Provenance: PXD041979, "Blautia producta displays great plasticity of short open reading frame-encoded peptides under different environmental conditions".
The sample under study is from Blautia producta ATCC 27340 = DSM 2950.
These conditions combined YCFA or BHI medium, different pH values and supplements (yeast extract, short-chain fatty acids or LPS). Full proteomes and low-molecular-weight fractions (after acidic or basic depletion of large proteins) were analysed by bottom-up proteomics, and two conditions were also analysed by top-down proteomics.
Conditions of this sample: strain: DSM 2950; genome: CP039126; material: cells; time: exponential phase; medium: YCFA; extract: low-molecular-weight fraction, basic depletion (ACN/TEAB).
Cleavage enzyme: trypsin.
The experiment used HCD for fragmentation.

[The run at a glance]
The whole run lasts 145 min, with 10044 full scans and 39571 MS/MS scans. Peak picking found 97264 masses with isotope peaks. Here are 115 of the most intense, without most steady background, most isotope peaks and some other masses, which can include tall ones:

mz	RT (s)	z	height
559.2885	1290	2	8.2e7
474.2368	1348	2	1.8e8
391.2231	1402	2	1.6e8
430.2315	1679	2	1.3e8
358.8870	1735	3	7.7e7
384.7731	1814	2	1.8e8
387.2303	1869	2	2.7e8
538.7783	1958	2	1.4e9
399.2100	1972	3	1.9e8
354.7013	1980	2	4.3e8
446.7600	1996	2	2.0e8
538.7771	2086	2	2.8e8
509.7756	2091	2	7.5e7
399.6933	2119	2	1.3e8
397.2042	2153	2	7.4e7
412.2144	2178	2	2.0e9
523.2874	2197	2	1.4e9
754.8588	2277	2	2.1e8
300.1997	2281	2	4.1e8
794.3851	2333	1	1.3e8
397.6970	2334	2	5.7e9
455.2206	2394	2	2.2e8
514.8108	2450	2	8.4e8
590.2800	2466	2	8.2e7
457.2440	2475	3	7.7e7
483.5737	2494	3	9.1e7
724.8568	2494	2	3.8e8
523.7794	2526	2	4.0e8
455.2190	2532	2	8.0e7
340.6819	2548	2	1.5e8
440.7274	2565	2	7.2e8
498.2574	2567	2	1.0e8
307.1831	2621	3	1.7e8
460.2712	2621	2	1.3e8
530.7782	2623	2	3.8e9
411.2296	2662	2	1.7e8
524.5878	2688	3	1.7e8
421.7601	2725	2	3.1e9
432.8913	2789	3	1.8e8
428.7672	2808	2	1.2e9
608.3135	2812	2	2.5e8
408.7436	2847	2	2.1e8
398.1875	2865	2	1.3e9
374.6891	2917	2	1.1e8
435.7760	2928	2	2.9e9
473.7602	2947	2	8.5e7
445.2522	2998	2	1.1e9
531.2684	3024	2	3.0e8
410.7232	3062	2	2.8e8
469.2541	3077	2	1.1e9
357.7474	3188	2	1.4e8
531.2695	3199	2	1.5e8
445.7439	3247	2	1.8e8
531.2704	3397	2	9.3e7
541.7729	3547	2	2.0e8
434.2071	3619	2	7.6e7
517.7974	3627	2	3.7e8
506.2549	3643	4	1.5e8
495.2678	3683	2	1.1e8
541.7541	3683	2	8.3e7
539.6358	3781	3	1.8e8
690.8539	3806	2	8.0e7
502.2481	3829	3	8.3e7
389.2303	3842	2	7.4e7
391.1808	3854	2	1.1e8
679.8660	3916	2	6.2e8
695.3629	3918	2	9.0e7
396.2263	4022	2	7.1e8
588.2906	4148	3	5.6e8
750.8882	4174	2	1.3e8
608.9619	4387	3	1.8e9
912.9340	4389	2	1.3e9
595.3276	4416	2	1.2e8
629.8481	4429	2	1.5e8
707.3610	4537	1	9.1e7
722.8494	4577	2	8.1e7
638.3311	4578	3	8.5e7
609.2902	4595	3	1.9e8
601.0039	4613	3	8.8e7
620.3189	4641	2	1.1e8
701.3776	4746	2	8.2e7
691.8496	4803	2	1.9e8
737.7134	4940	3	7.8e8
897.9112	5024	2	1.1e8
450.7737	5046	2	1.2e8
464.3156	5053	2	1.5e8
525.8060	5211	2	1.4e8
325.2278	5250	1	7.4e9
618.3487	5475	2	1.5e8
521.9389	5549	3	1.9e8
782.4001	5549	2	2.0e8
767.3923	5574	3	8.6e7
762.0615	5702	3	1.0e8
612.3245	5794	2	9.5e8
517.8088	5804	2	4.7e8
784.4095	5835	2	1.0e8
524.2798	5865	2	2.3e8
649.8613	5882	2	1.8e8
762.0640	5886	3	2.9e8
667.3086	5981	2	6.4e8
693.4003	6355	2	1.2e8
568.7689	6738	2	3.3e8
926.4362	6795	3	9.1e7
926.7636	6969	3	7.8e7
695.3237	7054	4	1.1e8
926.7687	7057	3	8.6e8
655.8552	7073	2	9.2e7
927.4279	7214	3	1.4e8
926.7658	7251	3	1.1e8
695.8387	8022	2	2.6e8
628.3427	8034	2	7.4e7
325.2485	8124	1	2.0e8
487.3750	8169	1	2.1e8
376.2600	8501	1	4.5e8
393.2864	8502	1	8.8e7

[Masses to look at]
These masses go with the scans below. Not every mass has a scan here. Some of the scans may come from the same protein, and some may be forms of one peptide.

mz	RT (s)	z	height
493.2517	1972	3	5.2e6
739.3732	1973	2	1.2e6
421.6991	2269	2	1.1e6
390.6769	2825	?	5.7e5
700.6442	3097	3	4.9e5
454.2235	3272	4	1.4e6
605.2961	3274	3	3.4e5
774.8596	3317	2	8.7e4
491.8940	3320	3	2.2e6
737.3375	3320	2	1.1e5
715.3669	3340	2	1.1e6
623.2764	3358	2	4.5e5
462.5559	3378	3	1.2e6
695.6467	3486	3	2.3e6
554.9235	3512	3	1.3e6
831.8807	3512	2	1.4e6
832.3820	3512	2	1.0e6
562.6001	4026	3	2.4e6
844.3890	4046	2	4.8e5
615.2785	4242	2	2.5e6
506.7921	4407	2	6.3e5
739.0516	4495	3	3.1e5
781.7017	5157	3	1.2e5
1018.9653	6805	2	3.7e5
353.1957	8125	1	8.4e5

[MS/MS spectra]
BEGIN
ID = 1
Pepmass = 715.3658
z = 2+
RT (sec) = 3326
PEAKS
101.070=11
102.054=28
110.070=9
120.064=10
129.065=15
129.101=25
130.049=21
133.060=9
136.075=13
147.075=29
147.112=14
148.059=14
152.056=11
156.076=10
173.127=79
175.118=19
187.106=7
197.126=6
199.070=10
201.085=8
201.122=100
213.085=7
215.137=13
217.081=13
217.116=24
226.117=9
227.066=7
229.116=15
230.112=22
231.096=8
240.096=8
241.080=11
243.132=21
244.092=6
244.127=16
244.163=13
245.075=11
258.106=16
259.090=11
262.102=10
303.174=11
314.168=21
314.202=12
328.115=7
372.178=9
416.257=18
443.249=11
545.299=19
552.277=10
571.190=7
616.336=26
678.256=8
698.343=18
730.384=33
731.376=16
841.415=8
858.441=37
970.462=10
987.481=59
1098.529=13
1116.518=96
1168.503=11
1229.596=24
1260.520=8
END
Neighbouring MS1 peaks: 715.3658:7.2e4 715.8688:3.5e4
ID: SLIEEQNAELQR
Match confidence: very high
Source protein: NlpC/P60 domain-containing protein (GXM18_19235, A0ABX6JBP4)
Peaks accounted for: 201.122 = b2, 1116.518 = y9, 173.127 = a2, 987.481 = y8, 858.441 = y7, 730.384 = y6, 102.054 = imm(E), 616.336 = y5, 1229.596 = y10, 230.112 = internal-EQ-CO, 243.132 = internal-IE, 314.168 = internal-AEL, 545.299 = y4, 175.118 = y1, 416.257 = y3, 258.106 = internal-EQ, 1098.529 = y9-H2O, 215.137 = internal-IE-CO, 314.202 = b3, 303.174 = y2, 259.090 = internal-EE, 241.080 = internal-EE-H2O, 101.070 = imm(Q), 443.249 = b4, 970.462 = y8-NH3, 201.085 = internal-AE, 231.096 = internal-EE-CO, 240.096 = internal-EQ-H2O, 841.415 = y7-NH3

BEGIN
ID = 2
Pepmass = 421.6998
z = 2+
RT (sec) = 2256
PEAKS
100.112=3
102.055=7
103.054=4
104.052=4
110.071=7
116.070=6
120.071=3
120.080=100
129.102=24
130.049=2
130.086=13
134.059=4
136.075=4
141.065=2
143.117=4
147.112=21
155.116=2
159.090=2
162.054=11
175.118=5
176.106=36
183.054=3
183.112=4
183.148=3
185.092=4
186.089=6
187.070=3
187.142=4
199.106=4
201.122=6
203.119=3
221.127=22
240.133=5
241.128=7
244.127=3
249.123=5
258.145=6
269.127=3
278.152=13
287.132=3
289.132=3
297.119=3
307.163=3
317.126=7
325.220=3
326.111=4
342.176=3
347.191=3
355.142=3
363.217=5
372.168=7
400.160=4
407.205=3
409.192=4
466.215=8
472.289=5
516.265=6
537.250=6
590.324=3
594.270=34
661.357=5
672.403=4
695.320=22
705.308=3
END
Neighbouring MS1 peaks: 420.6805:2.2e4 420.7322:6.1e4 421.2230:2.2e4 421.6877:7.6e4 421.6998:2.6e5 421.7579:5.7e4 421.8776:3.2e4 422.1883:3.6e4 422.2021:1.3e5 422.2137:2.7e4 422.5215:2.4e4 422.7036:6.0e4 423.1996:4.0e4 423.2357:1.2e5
ID: FTGAGMMK
Match confidence: very high
Source protein: Uncharacterized protein (GXM18_17935, A0ABX6JEP0)
Peaks accounted for: 120.080 = imm(F), 594.270 = y6, 129.102 = y1-H2O, 695.320 = y7, 221.127 = a2, 147.112 = y1, 130.086 = y1-NH3, 278.152 = y2, 466.215 = y4, 317.126 = internal-GAGM, 537.250 = y5, 249.123 = b2, 409.192 = y3, 104.052 = imm(M), 287.132 = internal-TGAG, 269.127 = y5 2+

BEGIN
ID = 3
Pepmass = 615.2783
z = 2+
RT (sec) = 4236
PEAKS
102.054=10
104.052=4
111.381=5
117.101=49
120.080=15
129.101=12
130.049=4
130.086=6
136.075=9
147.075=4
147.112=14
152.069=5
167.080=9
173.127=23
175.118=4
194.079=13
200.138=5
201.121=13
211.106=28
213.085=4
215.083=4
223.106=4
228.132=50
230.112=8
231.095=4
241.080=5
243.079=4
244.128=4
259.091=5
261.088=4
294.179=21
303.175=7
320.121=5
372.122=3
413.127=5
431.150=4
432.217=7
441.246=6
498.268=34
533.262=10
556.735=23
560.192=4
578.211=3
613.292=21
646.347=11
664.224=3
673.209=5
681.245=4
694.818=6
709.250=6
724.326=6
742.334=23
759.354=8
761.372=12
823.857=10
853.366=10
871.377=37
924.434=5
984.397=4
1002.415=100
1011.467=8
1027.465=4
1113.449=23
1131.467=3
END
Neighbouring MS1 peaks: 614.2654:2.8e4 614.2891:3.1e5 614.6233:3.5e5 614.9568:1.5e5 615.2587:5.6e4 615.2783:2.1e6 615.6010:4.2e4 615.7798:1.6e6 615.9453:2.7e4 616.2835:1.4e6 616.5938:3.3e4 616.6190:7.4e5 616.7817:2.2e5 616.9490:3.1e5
ID: VQMEEDGFFK
Match confidence: very high
Source protein: Uncharacterized protein (GXM18_17935, A0ABX6JEP0)
Peaks accounted for: 1002.415 = y8, 228.132 = b2, 871.377 = y7, 498.268 = y4, 211.106 = b2-NH3, 1113.449 = y9-NH3, 742.334 = y6, 556.735 = y9-H2O 2+, 294.179 = y2, 613.292 = y5, 120.080 = imm(F), 147.112 = y1, 129.101 = y1-H2O, 853.366 = y7-H2O, 102.054 = imm(E), 441.246 = y3, 130.086 = y1-NH3, 724.326 = y6-H2O, 200.138 = a2, 259.091 = internal-EE, 320.121 = internal-DGF, 241.080 = internal-EE-H2O, 104.052 = imm(M), 261.088 = internal-ME, 243.079 = internal-ME-H2O, 231.095 = internal-EE-CO, 984.397 = y8-H2O

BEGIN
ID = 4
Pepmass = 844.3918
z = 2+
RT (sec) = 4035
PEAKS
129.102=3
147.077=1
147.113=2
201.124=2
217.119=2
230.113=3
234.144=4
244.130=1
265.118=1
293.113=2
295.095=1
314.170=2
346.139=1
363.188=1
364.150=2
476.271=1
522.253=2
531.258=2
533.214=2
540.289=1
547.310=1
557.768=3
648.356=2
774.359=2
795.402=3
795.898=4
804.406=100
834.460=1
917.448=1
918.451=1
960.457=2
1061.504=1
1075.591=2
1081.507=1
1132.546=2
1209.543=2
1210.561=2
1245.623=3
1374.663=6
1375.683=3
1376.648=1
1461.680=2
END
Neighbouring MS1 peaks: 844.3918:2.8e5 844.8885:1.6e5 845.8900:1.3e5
ID: EYAIEYTFEAAHNK with an M+2 precursor
Match confidence: high
Source protein: Uncharacterized protein (GXM18_17935, A0ABX6JEP0)
Peaks accounted for: 129.102 = y1-H2O, 364.150 = b3, 1209.543 = y10, 293.113 = b2, 147.113 = y1, 265.118 = a2, 244.130 = y2-NH3, 1376.648 = y12-NH3, 918.451 = y8 M+1, 346.139 = b3-H2O, 540.289 = y5, 917.448 = y8

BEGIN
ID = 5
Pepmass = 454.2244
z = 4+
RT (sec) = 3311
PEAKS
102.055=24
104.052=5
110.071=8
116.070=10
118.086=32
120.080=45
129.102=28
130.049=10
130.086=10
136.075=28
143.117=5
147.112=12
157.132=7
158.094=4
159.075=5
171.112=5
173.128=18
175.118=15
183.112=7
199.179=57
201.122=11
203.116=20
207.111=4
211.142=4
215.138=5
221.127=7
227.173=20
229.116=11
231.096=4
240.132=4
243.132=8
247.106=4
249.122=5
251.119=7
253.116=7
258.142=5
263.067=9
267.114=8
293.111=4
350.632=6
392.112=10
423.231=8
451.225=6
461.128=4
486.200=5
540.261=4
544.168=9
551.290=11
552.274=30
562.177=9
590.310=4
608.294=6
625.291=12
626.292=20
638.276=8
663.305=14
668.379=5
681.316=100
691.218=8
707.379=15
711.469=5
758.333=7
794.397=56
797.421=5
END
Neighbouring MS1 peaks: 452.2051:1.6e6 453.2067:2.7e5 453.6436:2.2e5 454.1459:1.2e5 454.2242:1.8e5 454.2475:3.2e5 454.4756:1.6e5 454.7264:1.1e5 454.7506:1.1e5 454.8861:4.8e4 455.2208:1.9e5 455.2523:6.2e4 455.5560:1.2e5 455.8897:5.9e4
ID: EYAIEYTFEAAHNKK
Match confidence: high
Source protein: Uncharacterized protein (GXM18_17935, A0ABX6JEP0)
Peaks accounted for: 120.080 = imm(F), 129.102 = y1-H2O, 136.075 = imm(Y), 102.055 = a1, 147.112 = y1, 130.086 = y1-NH3, 110.071 = imm(H), 797.421 = y7, 668.379 = y6, 293.111 = b2

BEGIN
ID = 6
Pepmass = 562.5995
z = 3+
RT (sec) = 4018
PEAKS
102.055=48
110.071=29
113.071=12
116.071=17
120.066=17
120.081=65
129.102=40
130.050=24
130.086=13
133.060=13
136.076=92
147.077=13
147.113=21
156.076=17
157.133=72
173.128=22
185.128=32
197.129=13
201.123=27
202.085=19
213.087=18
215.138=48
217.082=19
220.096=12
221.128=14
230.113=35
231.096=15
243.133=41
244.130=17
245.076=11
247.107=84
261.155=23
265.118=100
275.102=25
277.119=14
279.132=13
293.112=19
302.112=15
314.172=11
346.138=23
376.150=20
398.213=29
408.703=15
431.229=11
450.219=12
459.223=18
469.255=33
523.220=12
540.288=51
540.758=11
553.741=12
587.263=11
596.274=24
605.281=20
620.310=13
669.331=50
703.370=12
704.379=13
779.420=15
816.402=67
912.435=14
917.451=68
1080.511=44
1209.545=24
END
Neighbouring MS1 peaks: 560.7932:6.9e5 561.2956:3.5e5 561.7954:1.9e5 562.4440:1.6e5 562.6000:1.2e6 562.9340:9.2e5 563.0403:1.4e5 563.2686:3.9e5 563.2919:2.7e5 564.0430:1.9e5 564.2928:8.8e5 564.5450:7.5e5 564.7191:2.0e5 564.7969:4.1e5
Relative to scan 5, this peptide measures about 128.09 Da lighter. Recurring here: that scan's b2 and y1. Moved by the same mass: scan 5's y6 to 540.288 (y5 here), y7 to 669.331 (y6 here).
ID: EYAIEYTFEAAHNK
Match confidence: very high
Source protein: Uncharacterized protein (GXM18_17935, A0ABX6JEP0)
Peaks accounted for: 265.118 = a2, 136.076 = imm(Y), 157.133 = internal-AI-CO, 917.451 = y8, 816.402 = y7, 120.081 = imm(F), 540.288 = y5, 669.331 = y6, 215.138 = internal-IE-CO, 102.055 = a1, 1080.511 = y9, 243.133 = internal-IE, 129.102 = y1-H2O, 469.255 = y4, 185.128 = internal-AI, 110.071 = imm(H), 398.213 = y3, 275.102 = b2-H2O, 596.274 = y10-H2O 2+, 1209.545 = y10, 261.155 = y2, 346.138 = b3-H2O, 147.113 = y1, 605.281 = y10 2+, 293.112 = b2, 459.223 = y8 2+, 244.130 = y2-NH3, 408.703 = y7 2+, 277.119 = internal-FE, 130.086 = y1-NH3, 450.219 = y8-H2O 2+, 540.758 = y9 2+, 314.172 = internal-AIE

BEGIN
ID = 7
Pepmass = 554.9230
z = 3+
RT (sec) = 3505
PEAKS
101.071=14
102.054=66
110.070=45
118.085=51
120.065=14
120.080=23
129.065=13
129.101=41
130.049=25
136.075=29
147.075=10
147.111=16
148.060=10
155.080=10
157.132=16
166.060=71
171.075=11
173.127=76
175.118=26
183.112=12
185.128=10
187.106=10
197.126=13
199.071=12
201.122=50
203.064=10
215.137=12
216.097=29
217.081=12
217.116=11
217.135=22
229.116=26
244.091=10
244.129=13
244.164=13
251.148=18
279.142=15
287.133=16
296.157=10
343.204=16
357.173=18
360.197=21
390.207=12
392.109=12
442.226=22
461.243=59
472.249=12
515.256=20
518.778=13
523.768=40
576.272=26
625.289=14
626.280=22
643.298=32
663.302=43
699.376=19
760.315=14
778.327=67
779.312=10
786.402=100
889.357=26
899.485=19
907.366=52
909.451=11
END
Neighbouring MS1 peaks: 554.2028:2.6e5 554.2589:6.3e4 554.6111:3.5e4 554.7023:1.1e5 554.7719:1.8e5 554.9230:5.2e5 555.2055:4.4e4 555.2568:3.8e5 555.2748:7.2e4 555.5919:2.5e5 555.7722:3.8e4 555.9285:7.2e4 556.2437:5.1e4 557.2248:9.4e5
ID: NTALNELEDSDTANR
Match confidence: very high
Source protein: Uncharacterized protein (GXM18_17935, A0ABX6JEP0)
Peaks accounted for: 778.327 = y7, 102.054 = imm(E), 461.243 = y4, 907.366 = y8, 663.302 = y6, 643.298 = b6, 216.097 = b2, 576.272 = y5, 889.357 = y8-H2O, 175.118 = y1, 626.280 = b6-NH3, 360.197 = y3, 357.173 = internal-LNE, 287.133 = b3, 760.315 = y7-H2O, 625.289 = b6-H2O, 199.071 = b2-NH3

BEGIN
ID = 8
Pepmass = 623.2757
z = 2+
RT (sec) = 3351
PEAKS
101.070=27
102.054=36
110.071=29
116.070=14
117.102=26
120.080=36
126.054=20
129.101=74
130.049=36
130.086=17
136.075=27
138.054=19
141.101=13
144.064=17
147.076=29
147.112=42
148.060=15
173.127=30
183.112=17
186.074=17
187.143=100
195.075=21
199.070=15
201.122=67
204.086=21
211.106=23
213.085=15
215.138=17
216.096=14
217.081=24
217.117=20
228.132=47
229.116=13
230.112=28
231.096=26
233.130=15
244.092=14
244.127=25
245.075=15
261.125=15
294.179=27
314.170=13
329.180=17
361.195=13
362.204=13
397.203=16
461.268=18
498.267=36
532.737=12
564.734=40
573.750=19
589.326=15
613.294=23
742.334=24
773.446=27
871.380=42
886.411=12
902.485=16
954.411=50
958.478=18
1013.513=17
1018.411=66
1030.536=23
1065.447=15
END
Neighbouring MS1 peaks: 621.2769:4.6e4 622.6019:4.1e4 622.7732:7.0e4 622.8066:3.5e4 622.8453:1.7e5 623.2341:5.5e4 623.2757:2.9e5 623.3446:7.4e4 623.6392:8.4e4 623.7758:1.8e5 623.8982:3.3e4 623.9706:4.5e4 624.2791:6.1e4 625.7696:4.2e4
Compared with scan 3, this peptide measures about 15.99 Da heavier. Shared peaks include that scan's b2, y1, y2, y4, y5, y6 and y7. Shifted by that mass: that scan's y8 to 1018.411.
ID: VQM(ox)EEDGFFK
Match confidence: very high
Source protein: Uncharacterized protein (GXM18_17935, A0ABX6JEP0)
Peaks accounted for: 129.101 = y1-H2O, 1018.411 = y8, 954.411 = y8-CH4SO, 228.132 = b2, 871.380 = y7, 147.112 = y1, 564.734 = y9-H2O 2+, 120.080 = imm(F), 102.054 = imm(E), 498.267 = y4, 101.070 = imm(Q), 294.179 = y2, 742.334 = y6, 211.106 = b2-NH3, 613.294 = y5, 130.086 = y1-NH3
Probably mixed in: TIQEALQVTNK, charge 2, m/z 622.85; its peaks: 215.138 = b2, 461.268 = y4, 589.326 = y5, 773.446 = y7, 902.485 = y8

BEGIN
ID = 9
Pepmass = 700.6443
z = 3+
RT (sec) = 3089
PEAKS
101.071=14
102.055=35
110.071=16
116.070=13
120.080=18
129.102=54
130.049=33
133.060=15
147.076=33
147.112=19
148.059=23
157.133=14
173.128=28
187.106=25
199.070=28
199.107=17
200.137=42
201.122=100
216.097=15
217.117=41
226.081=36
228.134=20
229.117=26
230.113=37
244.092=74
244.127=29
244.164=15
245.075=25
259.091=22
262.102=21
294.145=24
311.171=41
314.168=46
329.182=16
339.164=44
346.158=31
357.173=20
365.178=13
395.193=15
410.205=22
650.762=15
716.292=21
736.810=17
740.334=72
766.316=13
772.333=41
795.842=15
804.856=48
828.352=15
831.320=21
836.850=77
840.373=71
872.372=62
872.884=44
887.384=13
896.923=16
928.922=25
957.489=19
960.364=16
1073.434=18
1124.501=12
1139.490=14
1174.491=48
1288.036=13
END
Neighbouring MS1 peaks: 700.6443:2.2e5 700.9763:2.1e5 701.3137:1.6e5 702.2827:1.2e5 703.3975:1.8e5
ID: ENLAEAEADRDEQYATM(ox)K
Match confidence: high
Source protein: NlpC/P60 domain-containing protein (GXM18_19235, A0ABX6JBP4)
Peaks accounted for: 836.850 = y14 2+, 244.092 = b2, 740.334 = y6-NH3, 840.373 = y15-CH4SO 2+, 872.372 = y15 2+, 129.102 = y1-H2O, 804.856 = y14-CH4SO 2+, 314.168 = internal-LAE, 339.164 = b3-H2O, 772.333 = y13 2+, 226.081 = b2-H2O, 102.055 = a1, 928.922 = y16 2+, 294.145 = y2, 410.205 = b4-H2O, 357.173 = b3, 147.112 = y1, 736.810 = y12 2+, 329.182 = a3, 828.352 = y14-NH3 2+, 216.097 = a2, 395.193 = y3, 101.071 = imm(Q), 1139.490 = y9-H2O

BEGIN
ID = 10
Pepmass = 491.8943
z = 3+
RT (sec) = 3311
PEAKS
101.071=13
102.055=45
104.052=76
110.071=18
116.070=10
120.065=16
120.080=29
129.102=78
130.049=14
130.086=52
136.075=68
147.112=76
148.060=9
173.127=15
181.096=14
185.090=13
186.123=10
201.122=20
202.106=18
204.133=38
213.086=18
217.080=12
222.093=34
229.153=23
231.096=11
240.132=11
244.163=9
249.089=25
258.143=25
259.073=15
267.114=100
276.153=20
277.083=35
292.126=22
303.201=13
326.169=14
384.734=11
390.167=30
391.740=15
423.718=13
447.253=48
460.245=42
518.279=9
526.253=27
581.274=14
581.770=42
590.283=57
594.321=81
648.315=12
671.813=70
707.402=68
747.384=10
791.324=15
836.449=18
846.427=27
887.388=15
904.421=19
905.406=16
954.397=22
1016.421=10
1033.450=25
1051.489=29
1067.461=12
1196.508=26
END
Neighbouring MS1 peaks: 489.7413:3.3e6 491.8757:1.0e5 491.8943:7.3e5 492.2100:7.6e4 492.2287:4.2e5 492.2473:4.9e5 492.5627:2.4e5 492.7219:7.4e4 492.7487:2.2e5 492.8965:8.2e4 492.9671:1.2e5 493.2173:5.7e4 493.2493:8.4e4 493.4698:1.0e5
ID: MYQFDRDELEK
Match confidence: very high
Source protein: NlpC/P60 domain-containing protein (GXM18_19235, A0ABX6JBP4)
Peaks accounted for: 267.114 = a2, 129.102 = y1-H2O, 147.112 = y1, 104.052 = imm(M), 671.813 = y10 2+, 136.075 = imm(Y), 590.283 = y9 2+, 130.086 = y1-NH3, 102.055 = imm(E), 581.770 = y9-NH3 2+, 1051.489 = y8, 120.080 = imm(F), 526.253 = y8 2+, 258.143 = y2-H2O, 276.153 = y2, 904.421 = y7, 581.274 = y9-H2O 2+, 101.071 = imm(Q), 518.279 = y4
Probably mixed in: M(ox)ELFGSVGK, charge 2, m/z 492.25; its peaks: 204.133 = y2, 277.083 = b2, 303.201 = y3, 390.167 = b3, 447.253 = y5, 594.321 = y6, 707.402 = y7, 836.449 = y8

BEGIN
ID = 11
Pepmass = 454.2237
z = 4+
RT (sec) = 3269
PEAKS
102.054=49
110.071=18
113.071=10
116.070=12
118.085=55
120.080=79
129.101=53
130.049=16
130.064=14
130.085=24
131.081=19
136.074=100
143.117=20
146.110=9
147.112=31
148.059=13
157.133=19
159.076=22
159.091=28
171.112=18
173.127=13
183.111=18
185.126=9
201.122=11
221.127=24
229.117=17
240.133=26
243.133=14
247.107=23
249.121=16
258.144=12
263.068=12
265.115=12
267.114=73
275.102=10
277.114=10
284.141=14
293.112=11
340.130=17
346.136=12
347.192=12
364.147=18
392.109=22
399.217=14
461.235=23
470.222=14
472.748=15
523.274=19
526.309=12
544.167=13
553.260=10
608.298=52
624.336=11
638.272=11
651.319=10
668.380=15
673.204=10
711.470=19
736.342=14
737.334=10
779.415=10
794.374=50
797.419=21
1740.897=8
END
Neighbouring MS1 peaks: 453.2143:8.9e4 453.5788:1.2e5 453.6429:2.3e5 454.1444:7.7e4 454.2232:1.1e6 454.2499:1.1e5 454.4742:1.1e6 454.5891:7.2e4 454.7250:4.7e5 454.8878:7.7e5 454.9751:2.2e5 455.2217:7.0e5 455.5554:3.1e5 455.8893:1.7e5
Same precursor as scan 5. The peaks in common include that scan's b2, y1, y6 and y7.
ID: EYAIEYTFEAAHNKK
Match confidence: very high
Source protein: Uncharacterized protein (GXM18_17935, A0ABX6JEP0)
Peaks accounted for: 136.074 = imm(Y), 120.080 = imm(F), 129.101 = y1-H2O, 102.054 = a1, 147.112 = y1, 130.085 = y1-NH3, 797.419 = y7, 523.274 = y9 2+, 110.071 = imm(H), 364.147 = b3, 472.748 = y8 2+, 668.380 = y6, 399.217 = y7 2+, 265.115 = a2, 346.136 = b3-H2O, 526.309 = y4, 293.112 = b2, 275.102 = b2-H2O, 779.415 = y7-H2O

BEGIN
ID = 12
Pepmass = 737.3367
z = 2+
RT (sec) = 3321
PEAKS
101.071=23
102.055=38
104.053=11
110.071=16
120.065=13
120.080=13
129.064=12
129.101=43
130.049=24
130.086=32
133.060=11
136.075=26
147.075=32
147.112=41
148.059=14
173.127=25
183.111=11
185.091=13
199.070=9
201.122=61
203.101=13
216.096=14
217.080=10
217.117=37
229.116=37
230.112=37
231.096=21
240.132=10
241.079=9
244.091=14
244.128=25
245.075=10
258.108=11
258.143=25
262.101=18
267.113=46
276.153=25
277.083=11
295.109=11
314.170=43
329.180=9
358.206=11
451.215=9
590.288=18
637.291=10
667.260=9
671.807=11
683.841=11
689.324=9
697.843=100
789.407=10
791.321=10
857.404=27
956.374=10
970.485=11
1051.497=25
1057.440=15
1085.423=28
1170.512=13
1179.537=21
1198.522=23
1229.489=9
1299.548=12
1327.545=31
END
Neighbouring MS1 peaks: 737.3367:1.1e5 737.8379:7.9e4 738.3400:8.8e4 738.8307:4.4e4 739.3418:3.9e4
Same neutral mass as scan 10, in a different charge state and at about the same time. The peaks in common include that scan's y1, y2, y8, y9 2+ and y10 2+.
ID: MYQFDRDELEK
Match confidence: very high
Source protein: NlpC/P60 domain-containing protein (GXM18_19235, A0ABX6JBP4)
Peaks accounted for: 267.113 = a2, 129.101 = y1-H2O, 147.112 = y1, 102.055 = imm(E), 130.086 = y1-NH3, 1327.545 = b10, 1085.423 = b8, 136.075 = imm(Y), 276.153 = y2, 1051.497 = y8, 258.143 = y2-H2O, 1198.522 = b9, 101.071 = imm(Q), 1179.537 = y9, 590.288 = y9 2+, 120.080 = imm(F), 1170.512 = a9, 295.109 = b2, 104.053 = imm(M), 671.807 = y10 2+, 789.407 = y6, 956.374 = b7, 667.260 = b5-H2O

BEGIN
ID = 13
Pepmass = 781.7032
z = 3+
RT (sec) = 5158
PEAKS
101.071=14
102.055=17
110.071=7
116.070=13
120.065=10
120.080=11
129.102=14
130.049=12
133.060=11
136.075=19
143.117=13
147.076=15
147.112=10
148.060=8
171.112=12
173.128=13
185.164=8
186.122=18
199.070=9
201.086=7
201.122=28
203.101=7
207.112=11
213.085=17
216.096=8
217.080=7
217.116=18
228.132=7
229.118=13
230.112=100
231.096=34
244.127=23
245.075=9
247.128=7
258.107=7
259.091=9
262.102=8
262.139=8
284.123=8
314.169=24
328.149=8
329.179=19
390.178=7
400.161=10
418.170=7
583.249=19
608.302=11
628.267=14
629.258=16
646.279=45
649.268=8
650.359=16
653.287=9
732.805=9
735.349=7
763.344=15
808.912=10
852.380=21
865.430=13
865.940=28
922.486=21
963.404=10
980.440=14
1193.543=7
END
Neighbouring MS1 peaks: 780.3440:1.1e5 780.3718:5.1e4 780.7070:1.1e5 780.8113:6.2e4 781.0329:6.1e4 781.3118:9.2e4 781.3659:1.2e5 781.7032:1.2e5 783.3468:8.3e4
ID: AVASDYETQIANVQAQADEYR with an M+1 precursor
Match confidence: high
Source protein: NlpC/P60 domain-containing protein (GXM18_19235, A0ABX6JBP4)
Peaks accounted for: 852.380 = y7, 329.179 = b4, 136.075 = imm(Y), 102.055 = imm(E), 980.440 = y8, 101.071 = imm(Q), 143.117 = a2, 171.112 = b2, 963.404 = y8-NH3, 653.287 = y5, 1193.543 = y10

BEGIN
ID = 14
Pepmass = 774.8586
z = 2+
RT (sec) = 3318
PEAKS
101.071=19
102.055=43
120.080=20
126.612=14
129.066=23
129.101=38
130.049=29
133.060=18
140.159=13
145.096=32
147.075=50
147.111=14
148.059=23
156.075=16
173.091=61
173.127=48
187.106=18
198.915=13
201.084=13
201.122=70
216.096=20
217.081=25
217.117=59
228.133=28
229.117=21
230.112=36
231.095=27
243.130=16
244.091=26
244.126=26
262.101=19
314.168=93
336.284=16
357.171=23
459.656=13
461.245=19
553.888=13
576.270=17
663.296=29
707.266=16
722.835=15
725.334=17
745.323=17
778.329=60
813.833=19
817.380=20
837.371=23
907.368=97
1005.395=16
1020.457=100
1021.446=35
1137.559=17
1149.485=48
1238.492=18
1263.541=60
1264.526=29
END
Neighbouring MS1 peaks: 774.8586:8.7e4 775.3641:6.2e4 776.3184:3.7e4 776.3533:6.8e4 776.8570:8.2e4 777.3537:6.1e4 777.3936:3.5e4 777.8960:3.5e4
Against scan 7, this peptide measures about 114.04 Da lighter. Shared peaks include scan 7's y4, y5, y6, y7 and y8. Moved by the same mass: that scan's b3 to 173.091 (b2 here).
ID: TALNELEDSDTANR
Match confidence: very high
Source protein: Uncharacterized protein (GXM18_17935, A0ABX6JEP0)
Peaks accounted for: 1020.457 = y9, 907.368 = y8, 173.091 = b2, 1263.541 = y11, 778.329 = y7, 1149.485 = y10, 102.055 = imm(E), 145.096 = a2, 663.296 = y6, 461.245 = y4, 576.270 = y5

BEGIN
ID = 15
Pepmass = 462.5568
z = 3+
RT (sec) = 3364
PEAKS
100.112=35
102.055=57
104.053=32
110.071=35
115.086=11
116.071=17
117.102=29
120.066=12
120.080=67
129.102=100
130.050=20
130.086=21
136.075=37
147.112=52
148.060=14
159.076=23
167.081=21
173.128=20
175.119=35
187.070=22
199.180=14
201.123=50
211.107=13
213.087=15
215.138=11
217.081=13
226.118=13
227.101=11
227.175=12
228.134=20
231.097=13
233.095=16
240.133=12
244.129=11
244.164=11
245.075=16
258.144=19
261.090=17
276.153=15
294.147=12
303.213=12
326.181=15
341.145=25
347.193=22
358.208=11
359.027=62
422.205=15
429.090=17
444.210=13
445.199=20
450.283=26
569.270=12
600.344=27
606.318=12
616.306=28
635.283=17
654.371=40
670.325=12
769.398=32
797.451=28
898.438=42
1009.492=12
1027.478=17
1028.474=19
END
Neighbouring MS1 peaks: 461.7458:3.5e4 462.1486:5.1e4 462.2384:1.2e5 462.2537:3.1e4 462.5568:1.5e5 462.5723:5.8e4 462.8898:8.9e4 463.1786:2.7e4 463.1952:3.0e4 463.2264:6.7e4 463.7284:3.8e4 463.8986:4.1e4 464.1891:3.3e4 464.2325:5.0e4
Relative to scan 3, this peptide measures about 156.11 Da heavier. Shared peaks include that scan's b2. Moved by the same mass: that scan's y1 to 303.213 (y2 here), y2 to 450.283 (y3 here), y4 to 654.371 (y5 here), y5 to 769.398 (y6 here), y6 to 898.438 (y7 here).
ID: VQMEEDGFFKR
Match confidence: very high
Source protein: Uncharacterized protein (GXM18_17935, A0ABX6JEP0)
Peaks accounted for: 120.080 = imm(F), 102.055 = imm(E), 898.438 = y7, 654.371 = y5, 175.119 = y1, 769.398 = y6, 104.053 = imm(M), 450.283 = y3, 228.134 = b2, 1028.474 = y8 M+1, 635.283 = y10-NH3 2+, 1027.478 = y8, 211.107 = b2-NH3, 303.213 = y2

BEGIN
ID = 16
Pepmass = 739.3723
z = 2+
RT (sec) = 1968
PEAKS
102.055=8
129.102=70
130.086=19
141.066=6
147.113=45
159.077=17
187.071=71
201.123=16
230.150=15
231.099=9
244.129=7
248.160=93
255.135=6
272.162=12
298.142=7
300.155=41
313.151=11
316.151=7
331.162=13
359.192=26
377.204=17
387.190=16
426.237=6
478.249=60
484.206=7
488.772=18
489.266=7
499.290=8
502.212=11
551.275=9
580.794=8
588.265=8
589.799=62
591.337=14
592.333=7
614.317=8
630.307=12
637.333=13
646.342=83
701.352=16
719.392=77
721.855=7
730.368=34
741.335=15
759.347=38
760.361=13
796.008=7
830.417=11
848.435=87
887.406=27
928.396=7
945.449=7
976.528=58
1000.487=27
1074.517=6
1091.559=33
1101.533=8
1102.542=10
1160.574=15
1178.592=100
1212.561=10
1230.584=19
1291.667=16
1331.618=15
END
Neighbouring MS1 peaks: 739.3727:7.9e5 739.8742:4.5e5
ID: GEISDKEGAITETK
Match confidence: very high
Source protein: NlpC/P60 domain-containing protein (GXM18_19235, A0ABX6JBP4)
Peaks accounted for: 1178.592 = y11, 248.160 = y2, 848.435 = y8, 646.342 = y12 2+, 719.392 = y7, 187.071 = b2, 129.102 = y1-H2O, 589.799 = y11 2+, 478.249 = y4, 976.528 = y9, 147.113 = y1, 300.155 = b3, 759.347 = b7, 730.368 = precursor-H2O 2+, 1091.559 = y10, 887.406 = b9, 1000.487 = b10, 359.192 = y3-H2O, 130.086 = y1-NH3, 1230.584 = b12, 488.772 = y9 2+, 377.204 = y3, 159.077 = a2, 201.123 = internal-IS, 387.190 = b4, 1291.667 = y12, 1160.574 = y11-H2O, 741.335 = b7-H2O, 230.150 = y2-H2O, 1331.618 = b13, 591.337 = y5, 637.333 = y12-H2O 2+, 331.162 = internal-SDK, 630.307 = b6, 272.162 = a3, 313.151 = internal-SDK-H2O, 830.417 = y8-H2O, 502.212 = b5, 1102.542 = b11 M+1, 1212.561 = b12-H2O, 551.275 = b11 2+, 231.099 = internal-TE, 1101.533 = b11, 580.794 = y11-H2O 2+, 102.055 = imm(E), 244.129 = internal-DK, 484.206 = b5-H2O, 316.151 = internal-ISD, 1074.517 = y10-NH3

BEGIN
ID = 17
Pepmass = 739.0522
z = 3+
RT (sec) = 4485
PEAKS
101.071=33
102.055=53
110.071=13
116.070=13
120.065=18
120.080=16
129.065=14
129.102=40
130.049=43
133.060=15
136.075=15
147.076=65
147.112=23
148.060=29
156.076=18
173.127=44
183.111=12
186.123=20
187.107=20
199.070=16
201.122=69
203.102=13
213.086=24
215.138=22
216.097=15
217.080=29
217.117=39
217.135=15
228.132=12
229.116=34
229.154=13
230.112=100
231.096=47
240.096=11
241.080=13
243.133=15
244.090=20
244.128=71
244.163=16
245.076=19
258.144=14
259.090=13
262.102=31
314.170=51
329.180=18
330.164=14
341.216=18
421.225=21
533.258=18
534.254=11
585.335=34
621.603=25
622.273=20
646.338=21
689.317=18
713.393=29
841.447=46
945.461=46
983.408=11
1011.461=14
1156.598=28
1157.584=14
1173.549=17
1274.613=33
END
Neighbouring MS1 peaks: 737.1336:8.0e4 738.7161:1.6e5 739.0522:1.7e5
ID: LRDTVQQVTDLGNQLEQEK with an M+1 precursor
Match confidence: very high
Source protein: NlpC/P60 domain-containing protein (GXM18_19235, A0ABX6JBP4)
Peaks accounted for: 102.055 = imm(E), 945.461 = y8, 841.447 = b7, 129.102 = y1-H2O, 585.335 = b5, 101.071 = imm(Q), 1274.613 = y11, 713.393 = b6, 1156.598 = b10, 147.112 = y1, 646.338 = y5, 421.225 = b7 2+, 533.258 = y4, 258.144 = y2-H2O

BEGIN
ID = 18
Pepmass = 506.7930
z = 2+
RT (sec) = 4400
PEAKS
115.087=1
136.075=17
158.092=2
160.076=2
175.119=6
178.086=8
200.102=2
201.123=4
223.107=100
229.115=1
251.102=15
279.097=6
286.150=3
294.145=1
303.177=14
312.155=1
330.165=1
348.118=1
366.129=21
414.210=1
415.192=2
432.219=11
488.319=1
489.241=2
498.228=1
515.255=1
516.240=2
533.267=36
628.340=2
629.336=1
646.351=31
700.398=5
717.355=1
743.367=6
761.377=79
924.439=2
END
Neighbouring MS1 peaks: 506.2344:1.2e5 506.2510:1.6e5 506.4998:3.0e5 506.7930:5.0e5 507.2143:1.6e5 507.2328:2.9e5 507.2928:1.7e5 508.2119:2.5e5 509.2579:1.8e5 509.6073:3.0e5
ID: AAGLPDIISR
Match confidence: moderate
Source protein: Homoserine dehydrogenase (GXM18_11070, A0ABX6JB47), if the peptide is right
Peaks accounted for: 175.119 = y1, 700.398 = y6, 158.092 = y1-NH3, 200.102 = b3, 488.319 = y4, 115.087 = a2

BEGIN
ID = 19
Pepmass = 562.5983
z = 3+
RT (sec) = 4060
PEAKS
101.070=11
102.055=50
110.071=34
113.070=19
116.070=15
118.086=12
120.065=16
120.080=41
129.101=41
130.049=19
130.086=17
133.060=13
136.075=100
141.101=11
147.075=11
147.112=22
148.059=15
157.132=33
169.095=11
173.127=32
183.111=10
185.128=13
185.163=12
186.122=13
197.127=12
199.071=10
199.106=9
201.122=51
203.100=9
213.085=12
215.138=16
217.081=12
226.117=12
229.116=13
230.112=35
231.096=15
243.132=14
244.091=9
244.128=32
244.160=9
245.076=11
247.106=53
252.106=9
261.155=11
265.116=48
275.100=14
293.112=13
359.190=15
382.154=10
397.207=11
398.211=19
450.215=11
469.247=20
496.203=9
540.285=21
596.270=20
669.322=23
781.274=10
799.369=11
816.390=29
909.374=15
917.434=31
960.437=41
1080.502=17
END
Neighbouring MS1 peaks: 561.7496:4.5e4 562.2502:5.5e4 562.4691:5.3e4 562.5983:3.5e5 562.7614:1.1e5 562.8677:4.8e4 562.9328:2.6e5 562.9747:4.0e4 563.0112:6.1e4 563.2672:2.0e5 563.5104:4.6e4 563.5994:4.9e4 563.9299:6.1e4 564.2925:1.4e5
Same precursor as scan 6. Shared peaks include that scan's y2, y3, y4, y5, y6, y7, y8 and y9.
ID: EYAIEYTFEAAHNK
Match confidence: very high
Source protein: Uncharacterized protein (GXM18_17935, A0ABX6JEP0)
Peaks accounted for: 136.075 = imm(Y), 102.055 = a1, 265.116 = a2, 129.101 = y1-H2O, 120.080 = imm(F), 110.071 = imm(H), 157.132 = internal-AI-CO, 244.128 = y2-NH3, 917.434 = y8, 816.390 = y7, 669.322 = y6, 147.112 = y1, 540.285 = y5, 596.270 = y10-H2O 2+, 469.247 = y4, 398.211 = y3, 130.086 = y1-NH3, 1080.502 = y9, 215.138 = internal-IE-CO, 275.100 = b2-H2O, 243.132 = internal-IE, 185.128 = internal-AI, 293.112 = b2, 450.215 = y8-H2O 2+, 261.155 = y2, 799.369 = y7-NH3, 252.106 = internal-HN

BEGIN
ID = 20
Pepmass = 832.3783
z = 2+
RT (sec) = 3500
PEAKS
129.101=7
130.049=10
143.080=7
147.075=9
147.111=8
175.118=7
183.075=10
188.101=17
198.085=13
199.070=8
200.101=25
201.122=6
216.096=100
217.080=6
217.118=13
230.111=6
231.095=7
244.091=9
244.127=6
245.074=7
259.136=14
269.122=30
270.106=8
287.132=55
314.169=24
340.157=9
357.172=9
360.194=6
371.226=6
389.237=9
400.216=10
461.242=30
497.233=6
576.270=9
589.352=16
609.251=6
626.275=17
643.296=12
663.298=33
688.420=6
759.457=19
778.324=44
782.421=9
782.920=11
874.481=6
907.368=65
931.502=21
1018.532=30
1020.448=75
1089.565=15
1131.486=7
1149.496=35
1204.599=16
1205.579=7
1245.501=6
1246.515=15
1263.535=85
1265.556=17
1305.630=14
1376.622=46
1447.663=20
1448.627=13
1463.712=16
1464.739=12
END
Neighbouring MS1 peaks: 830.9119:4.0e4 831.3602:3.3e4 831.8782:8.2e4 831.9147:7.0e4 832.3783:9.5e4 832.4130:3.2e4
ID: NTALNELEDSDTANR with an M+1 precursor
Match confidence: very high
Source protein: Uncharacterized protein (GXM18_17935, A0ABX6JEP0)
Peaks accounted for: 216.096 = b2, 1263.535 = y11, 1020.448 = y9, 907.368 = y8, 287.132 = b3, 1376.622 = y12, 778.324 = y7, 1149.496 = y10, 663.298 = y6, 461.242 = y4, 269.122 = b3-H2O, 1447.663 = y13, 188.101 = a2, 626.275 = b6-NH3, 1246.515 = y11-NH3, 259.136 = a3, 198.085 = b2-H2O, 643.296 = b6, 400.216 = b4, 357.172 = internal-LNE, 244.091 = internal-NE, 576.270 = y5, 199.070 = b2-NH3, 270.106 = b3-NH3, 1131.486 = y10-H2O, 175.118 = y1, 245.074 = internal-ED, 360.194 = y3, 497.233 = b5-NH3, 217.080 = internal-DT

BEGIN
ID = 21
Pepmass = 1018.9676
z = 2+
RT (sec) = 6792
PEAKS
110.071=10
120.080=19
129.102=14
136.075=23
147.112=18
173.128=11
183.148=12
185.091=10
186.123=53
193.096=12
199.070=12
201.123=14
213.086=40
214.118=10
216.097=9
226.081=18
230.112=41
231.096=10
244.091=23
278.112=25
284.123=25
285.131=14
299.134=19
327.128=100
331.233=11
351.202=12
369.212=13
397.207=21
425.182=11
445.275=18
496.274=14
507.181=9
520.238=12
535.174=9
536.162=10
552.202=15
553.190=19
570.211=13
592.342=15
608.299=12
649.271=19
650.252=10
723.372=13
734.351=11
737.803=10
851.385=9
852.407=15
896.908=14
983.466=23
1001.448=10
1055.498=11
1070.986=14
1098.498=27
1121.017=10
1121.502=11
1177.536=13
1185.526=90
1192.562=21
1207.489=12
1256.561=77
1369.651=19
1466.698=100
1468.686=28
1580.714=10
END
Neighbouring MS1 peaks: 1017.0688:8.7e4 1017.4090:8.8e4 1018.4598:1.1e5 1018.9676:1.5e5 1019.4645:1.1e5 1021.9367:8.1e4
ID: ENPDNPLASDMEMFNAIK with an M+1 precursor
Match confidence: high
Source protein: Uncharacterized protein (GXM18_17935, A0ABX6JEP0)
Peaks accounted for: 1466.698 = y13, 327.128 = internal-NPD, 1185.526 = y10, 1256.561 = y11, 213.086 = internal-PD, 1098.498 = y9, 983.466 = y8, 244.091 = b2, 1369.651 = y12, 120.080 = imm(F), 553.190 = b5-NH3, 445.275 = y4, 226.081 = b2-H2O, 147.112 = y1, 592.342 = y5, 552.202 = b5-H2O, 896.908 = y16 2+, 129.102 = y1-H2O, 369.212 = internal-PLAS, 723.372 = y6, 570.211 = b5, 608.299 = internal-PDNPLA, 331.233 = y3, 185.091 = internal-PD-CO, 216.097 = a2, 851.385 = b8

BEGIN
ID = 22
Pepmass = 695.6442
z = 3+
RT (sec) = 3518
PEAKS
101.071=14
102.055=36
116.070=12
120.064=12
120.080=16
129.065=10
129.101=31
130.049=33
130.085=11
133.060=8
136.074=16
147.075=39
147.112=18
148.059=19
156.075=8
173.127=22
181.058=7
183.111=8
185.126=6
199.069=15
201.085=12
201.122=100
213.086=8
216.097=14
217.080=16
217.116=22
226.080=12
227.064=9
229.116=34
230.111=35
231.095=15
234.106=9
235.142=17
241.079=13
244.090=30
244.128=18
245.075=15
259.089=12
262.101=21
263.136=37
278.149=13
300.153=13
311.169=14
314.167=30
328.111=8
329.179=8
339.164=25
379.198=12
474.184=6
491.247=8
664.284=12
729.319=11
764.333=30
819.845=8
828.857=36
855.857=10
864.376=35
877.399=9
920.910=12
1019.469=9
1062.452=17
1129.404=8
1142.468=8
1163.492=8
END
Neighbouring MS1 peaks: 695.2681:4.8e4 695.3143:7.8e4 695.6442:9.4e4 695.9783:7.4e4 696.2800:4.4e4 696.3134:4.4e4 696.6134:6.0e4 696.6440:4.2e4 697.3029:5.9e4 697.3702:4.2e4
ID: ENLAEAEADRDEQYATMK with an M+1 precursor
Match confidence: high
Source protein: NlpC/P60 domain-containing protein (GXM18_19235, A0ABX6JBP4)
Peaks accounted for: 102.055 = a1, 828.857 = y14 2+, 864.376 = y15 2+, 129.101 = y1-H2O, 764.333 = y13 2+, 314.167 = internal-LAE, 244.090 = b2, 339.164 = b3-H2O, 147.112 = y1, 136.074 = imm(Y), 101.071 = imm(Q), 216.097 = a2, 278.149 = y2, 226.080 = b2-H2O, 379.198 = y3, 920.910 = y16 2+, 130.085 = y1-NH3, 855.857 = y15-NH3 2+, 227.064 = b2-NH3, 819.845 = y14-H2O 2+, 329.179 = a3

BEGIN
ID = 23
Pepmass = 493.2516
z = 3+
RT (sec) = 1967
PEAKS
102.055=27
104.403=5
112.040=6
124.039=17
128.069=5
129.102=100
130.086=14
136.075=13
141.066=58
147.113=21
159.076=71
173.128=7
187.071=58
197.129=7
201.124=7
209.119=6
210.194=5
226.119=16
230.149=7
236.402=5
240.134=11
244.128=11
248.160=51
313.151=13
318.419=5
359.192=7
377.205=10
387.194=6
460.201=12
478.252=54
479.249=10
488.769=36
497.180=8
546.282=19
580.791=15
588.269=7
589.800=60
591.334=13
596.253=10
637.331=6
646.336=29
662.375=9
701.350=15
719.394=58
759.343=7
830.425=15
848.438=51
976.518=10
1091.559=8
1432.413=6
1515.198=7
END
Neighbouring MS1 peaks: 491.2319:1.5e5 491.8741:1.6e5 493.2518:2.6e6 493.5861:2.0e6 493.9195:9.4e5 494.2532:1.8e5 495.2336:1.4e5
Same neutral mass as scan 16, at another charge and at about the same time. The peaks in common include that scan's y4, y5, y7, y8, y9 2+, y10, y11 2+ and y12 2+.
ID: GEISDKEGAITETK
Match confidence: very high
Source protein: NlpC/P60 domain-containing protein (GXM18_19235, A0ABX6JBP4)
Peaks accounted for: 129.102 = y1-H2O, 159.076 = a2, 589.800 = y11 2+, 719.394 = y7, 187.071 = b2, 478.252 = y4, 248.160 = y2, 848.438 = y8, 488.769 = y9 2+, 646.336 = y12 2+, 102.055 = imm(E), 147.113 = y1, 546.282 = y10 2+, 830.425 = y8-H2O, 580.791 = y11-H2O 2+, 130.086 = y1-NH3, 591.334 = y5, 460.201 = internal-SDKE, 244.128 = internal-DK, 377.205 = y3, 662.375 = y6, 1091.559 = y10, 201.124 = internal-IS, 173.128 = internal-IS-CO, 359.192 = y3-H2O, 230.149 = y2-H2O, 759.343 = b7, 637.331 = y12-H2O 2+

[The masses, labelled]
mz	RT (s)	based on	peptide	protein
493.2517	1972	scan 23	GEISDKEGAITETK	NlpC/P60 domain-containing protein (A0ABX6JBP4)
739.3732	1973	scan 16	GEISDKEGAITETK	NlpC/P60 domain-containing protein (A0ABX6JBP4)
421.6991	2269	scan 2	FTGAGMMK	Uncharacterized protein (A0ABX6JEP0)
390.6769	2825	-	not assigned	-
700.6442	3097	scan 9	ENLAEAEADRDEQYATM(ox)K	NlpC/P60 domain-containing protein (A0ABX6JBP4)
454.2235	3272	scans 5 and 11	EYAIEYTFEAAHNKK	Uncharacterized protein (A0ABX6JEP0)
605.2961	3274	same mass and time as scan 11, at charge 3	EYAIEYTFEAAHNKK	Uncharacterized protein (A0ABX6JEP0)
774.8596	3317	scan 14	TALNELEDSDTANR	Uncharacterized protein (A0ABX6JEP0)
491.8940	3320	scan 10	MYQFDRDELEK	NlpC/P60 domain-containing protein (A0ABX6JBP4)
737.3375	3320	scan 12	MYQFDRDELEK	NlpC/P60 domain-containing protein (A0ABX6JBP4)
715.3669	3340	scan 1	SLIEEQNAELQR	NlpC/P60 domain-containing protein (A0ABX6JBP4)
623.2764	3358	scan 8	VQM(ox)EEDGFFK	Uncharacterized protein (A0ABX6JEP0)
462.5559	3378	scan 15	VQMEEDGFFKR	Uncharacterized protein (A0ABX6JEP0)
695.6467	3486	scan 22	ENLAEAEADRDEQYATMK with an M+1 precursor	NlpC/P60 domain-containing protein (A0ABX6JBP4)
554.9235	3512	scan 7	NTALNELEDSDTANR	Uncharacterized protein (A0ABX6JEP0)
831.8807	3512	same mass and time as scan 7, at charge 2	NTALNELEDSDTANR	Uncharacterized protein (A0ABX6JEP0)
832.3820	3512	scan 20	NTALNELEDSDTANR with an M+1 precursor	Uncharacterized protein (A0ABX6JEP0)
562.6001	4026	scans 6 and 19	EYAIEYTFEAAHNK	Uncharacterized protein (A0ABX6JEP0)
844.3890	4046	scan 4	EYAIEYTFEAAHNK with an M+2 precursor	Uncharacterized protein (A0ABX6JEP0)
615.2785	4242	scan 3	VQMEEDGFFK	Uncharacterized protein (A0ABX6JEP0)
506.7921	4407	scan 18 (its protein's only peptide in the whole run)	AAGLPDIISR (uncertain)	Homoserine dehydrogenase (A0ABX6JB47), if the peptide is right (rests on one peptide)
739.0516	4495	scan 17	LRDTVQQVTDLGNQLEQEK with an M+1 precursor	NlpC/P60 domain-containing protein (A0ABX6JBP4)
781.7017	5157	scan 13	AVASDYETQIANVQAQADEYR with an M+1 precursor	NlpC/P60 domain-containing protein (A0ABX6JBP4)
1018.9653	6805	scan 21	ENPDNPLASDMEMFNAIK with an M+1 precursor	Uncharacterized protein (A0ABX6JEP0)
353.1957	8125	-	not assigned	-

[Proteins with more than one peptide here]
- Scans 1, 9, 10, 12, 13, 16, 17, 22 and 23: 6 peptides of NlpC/P60 domain-containing protein (GXM18_19235, A0ABX6JBP4). These scans cover residues 81-112, 150-179 and 205-237 of its 452 residues.
- Scans 2, 3, 4, 5, 6, 7, 8, 11, 14, 15, 19, 20 and 21: 8 peptides of Uncharacterized protein (GXM18_17935, A0ABX6JEP0). These scans cover residues 9-23, 32-54 and 109-137 of its 172 residues.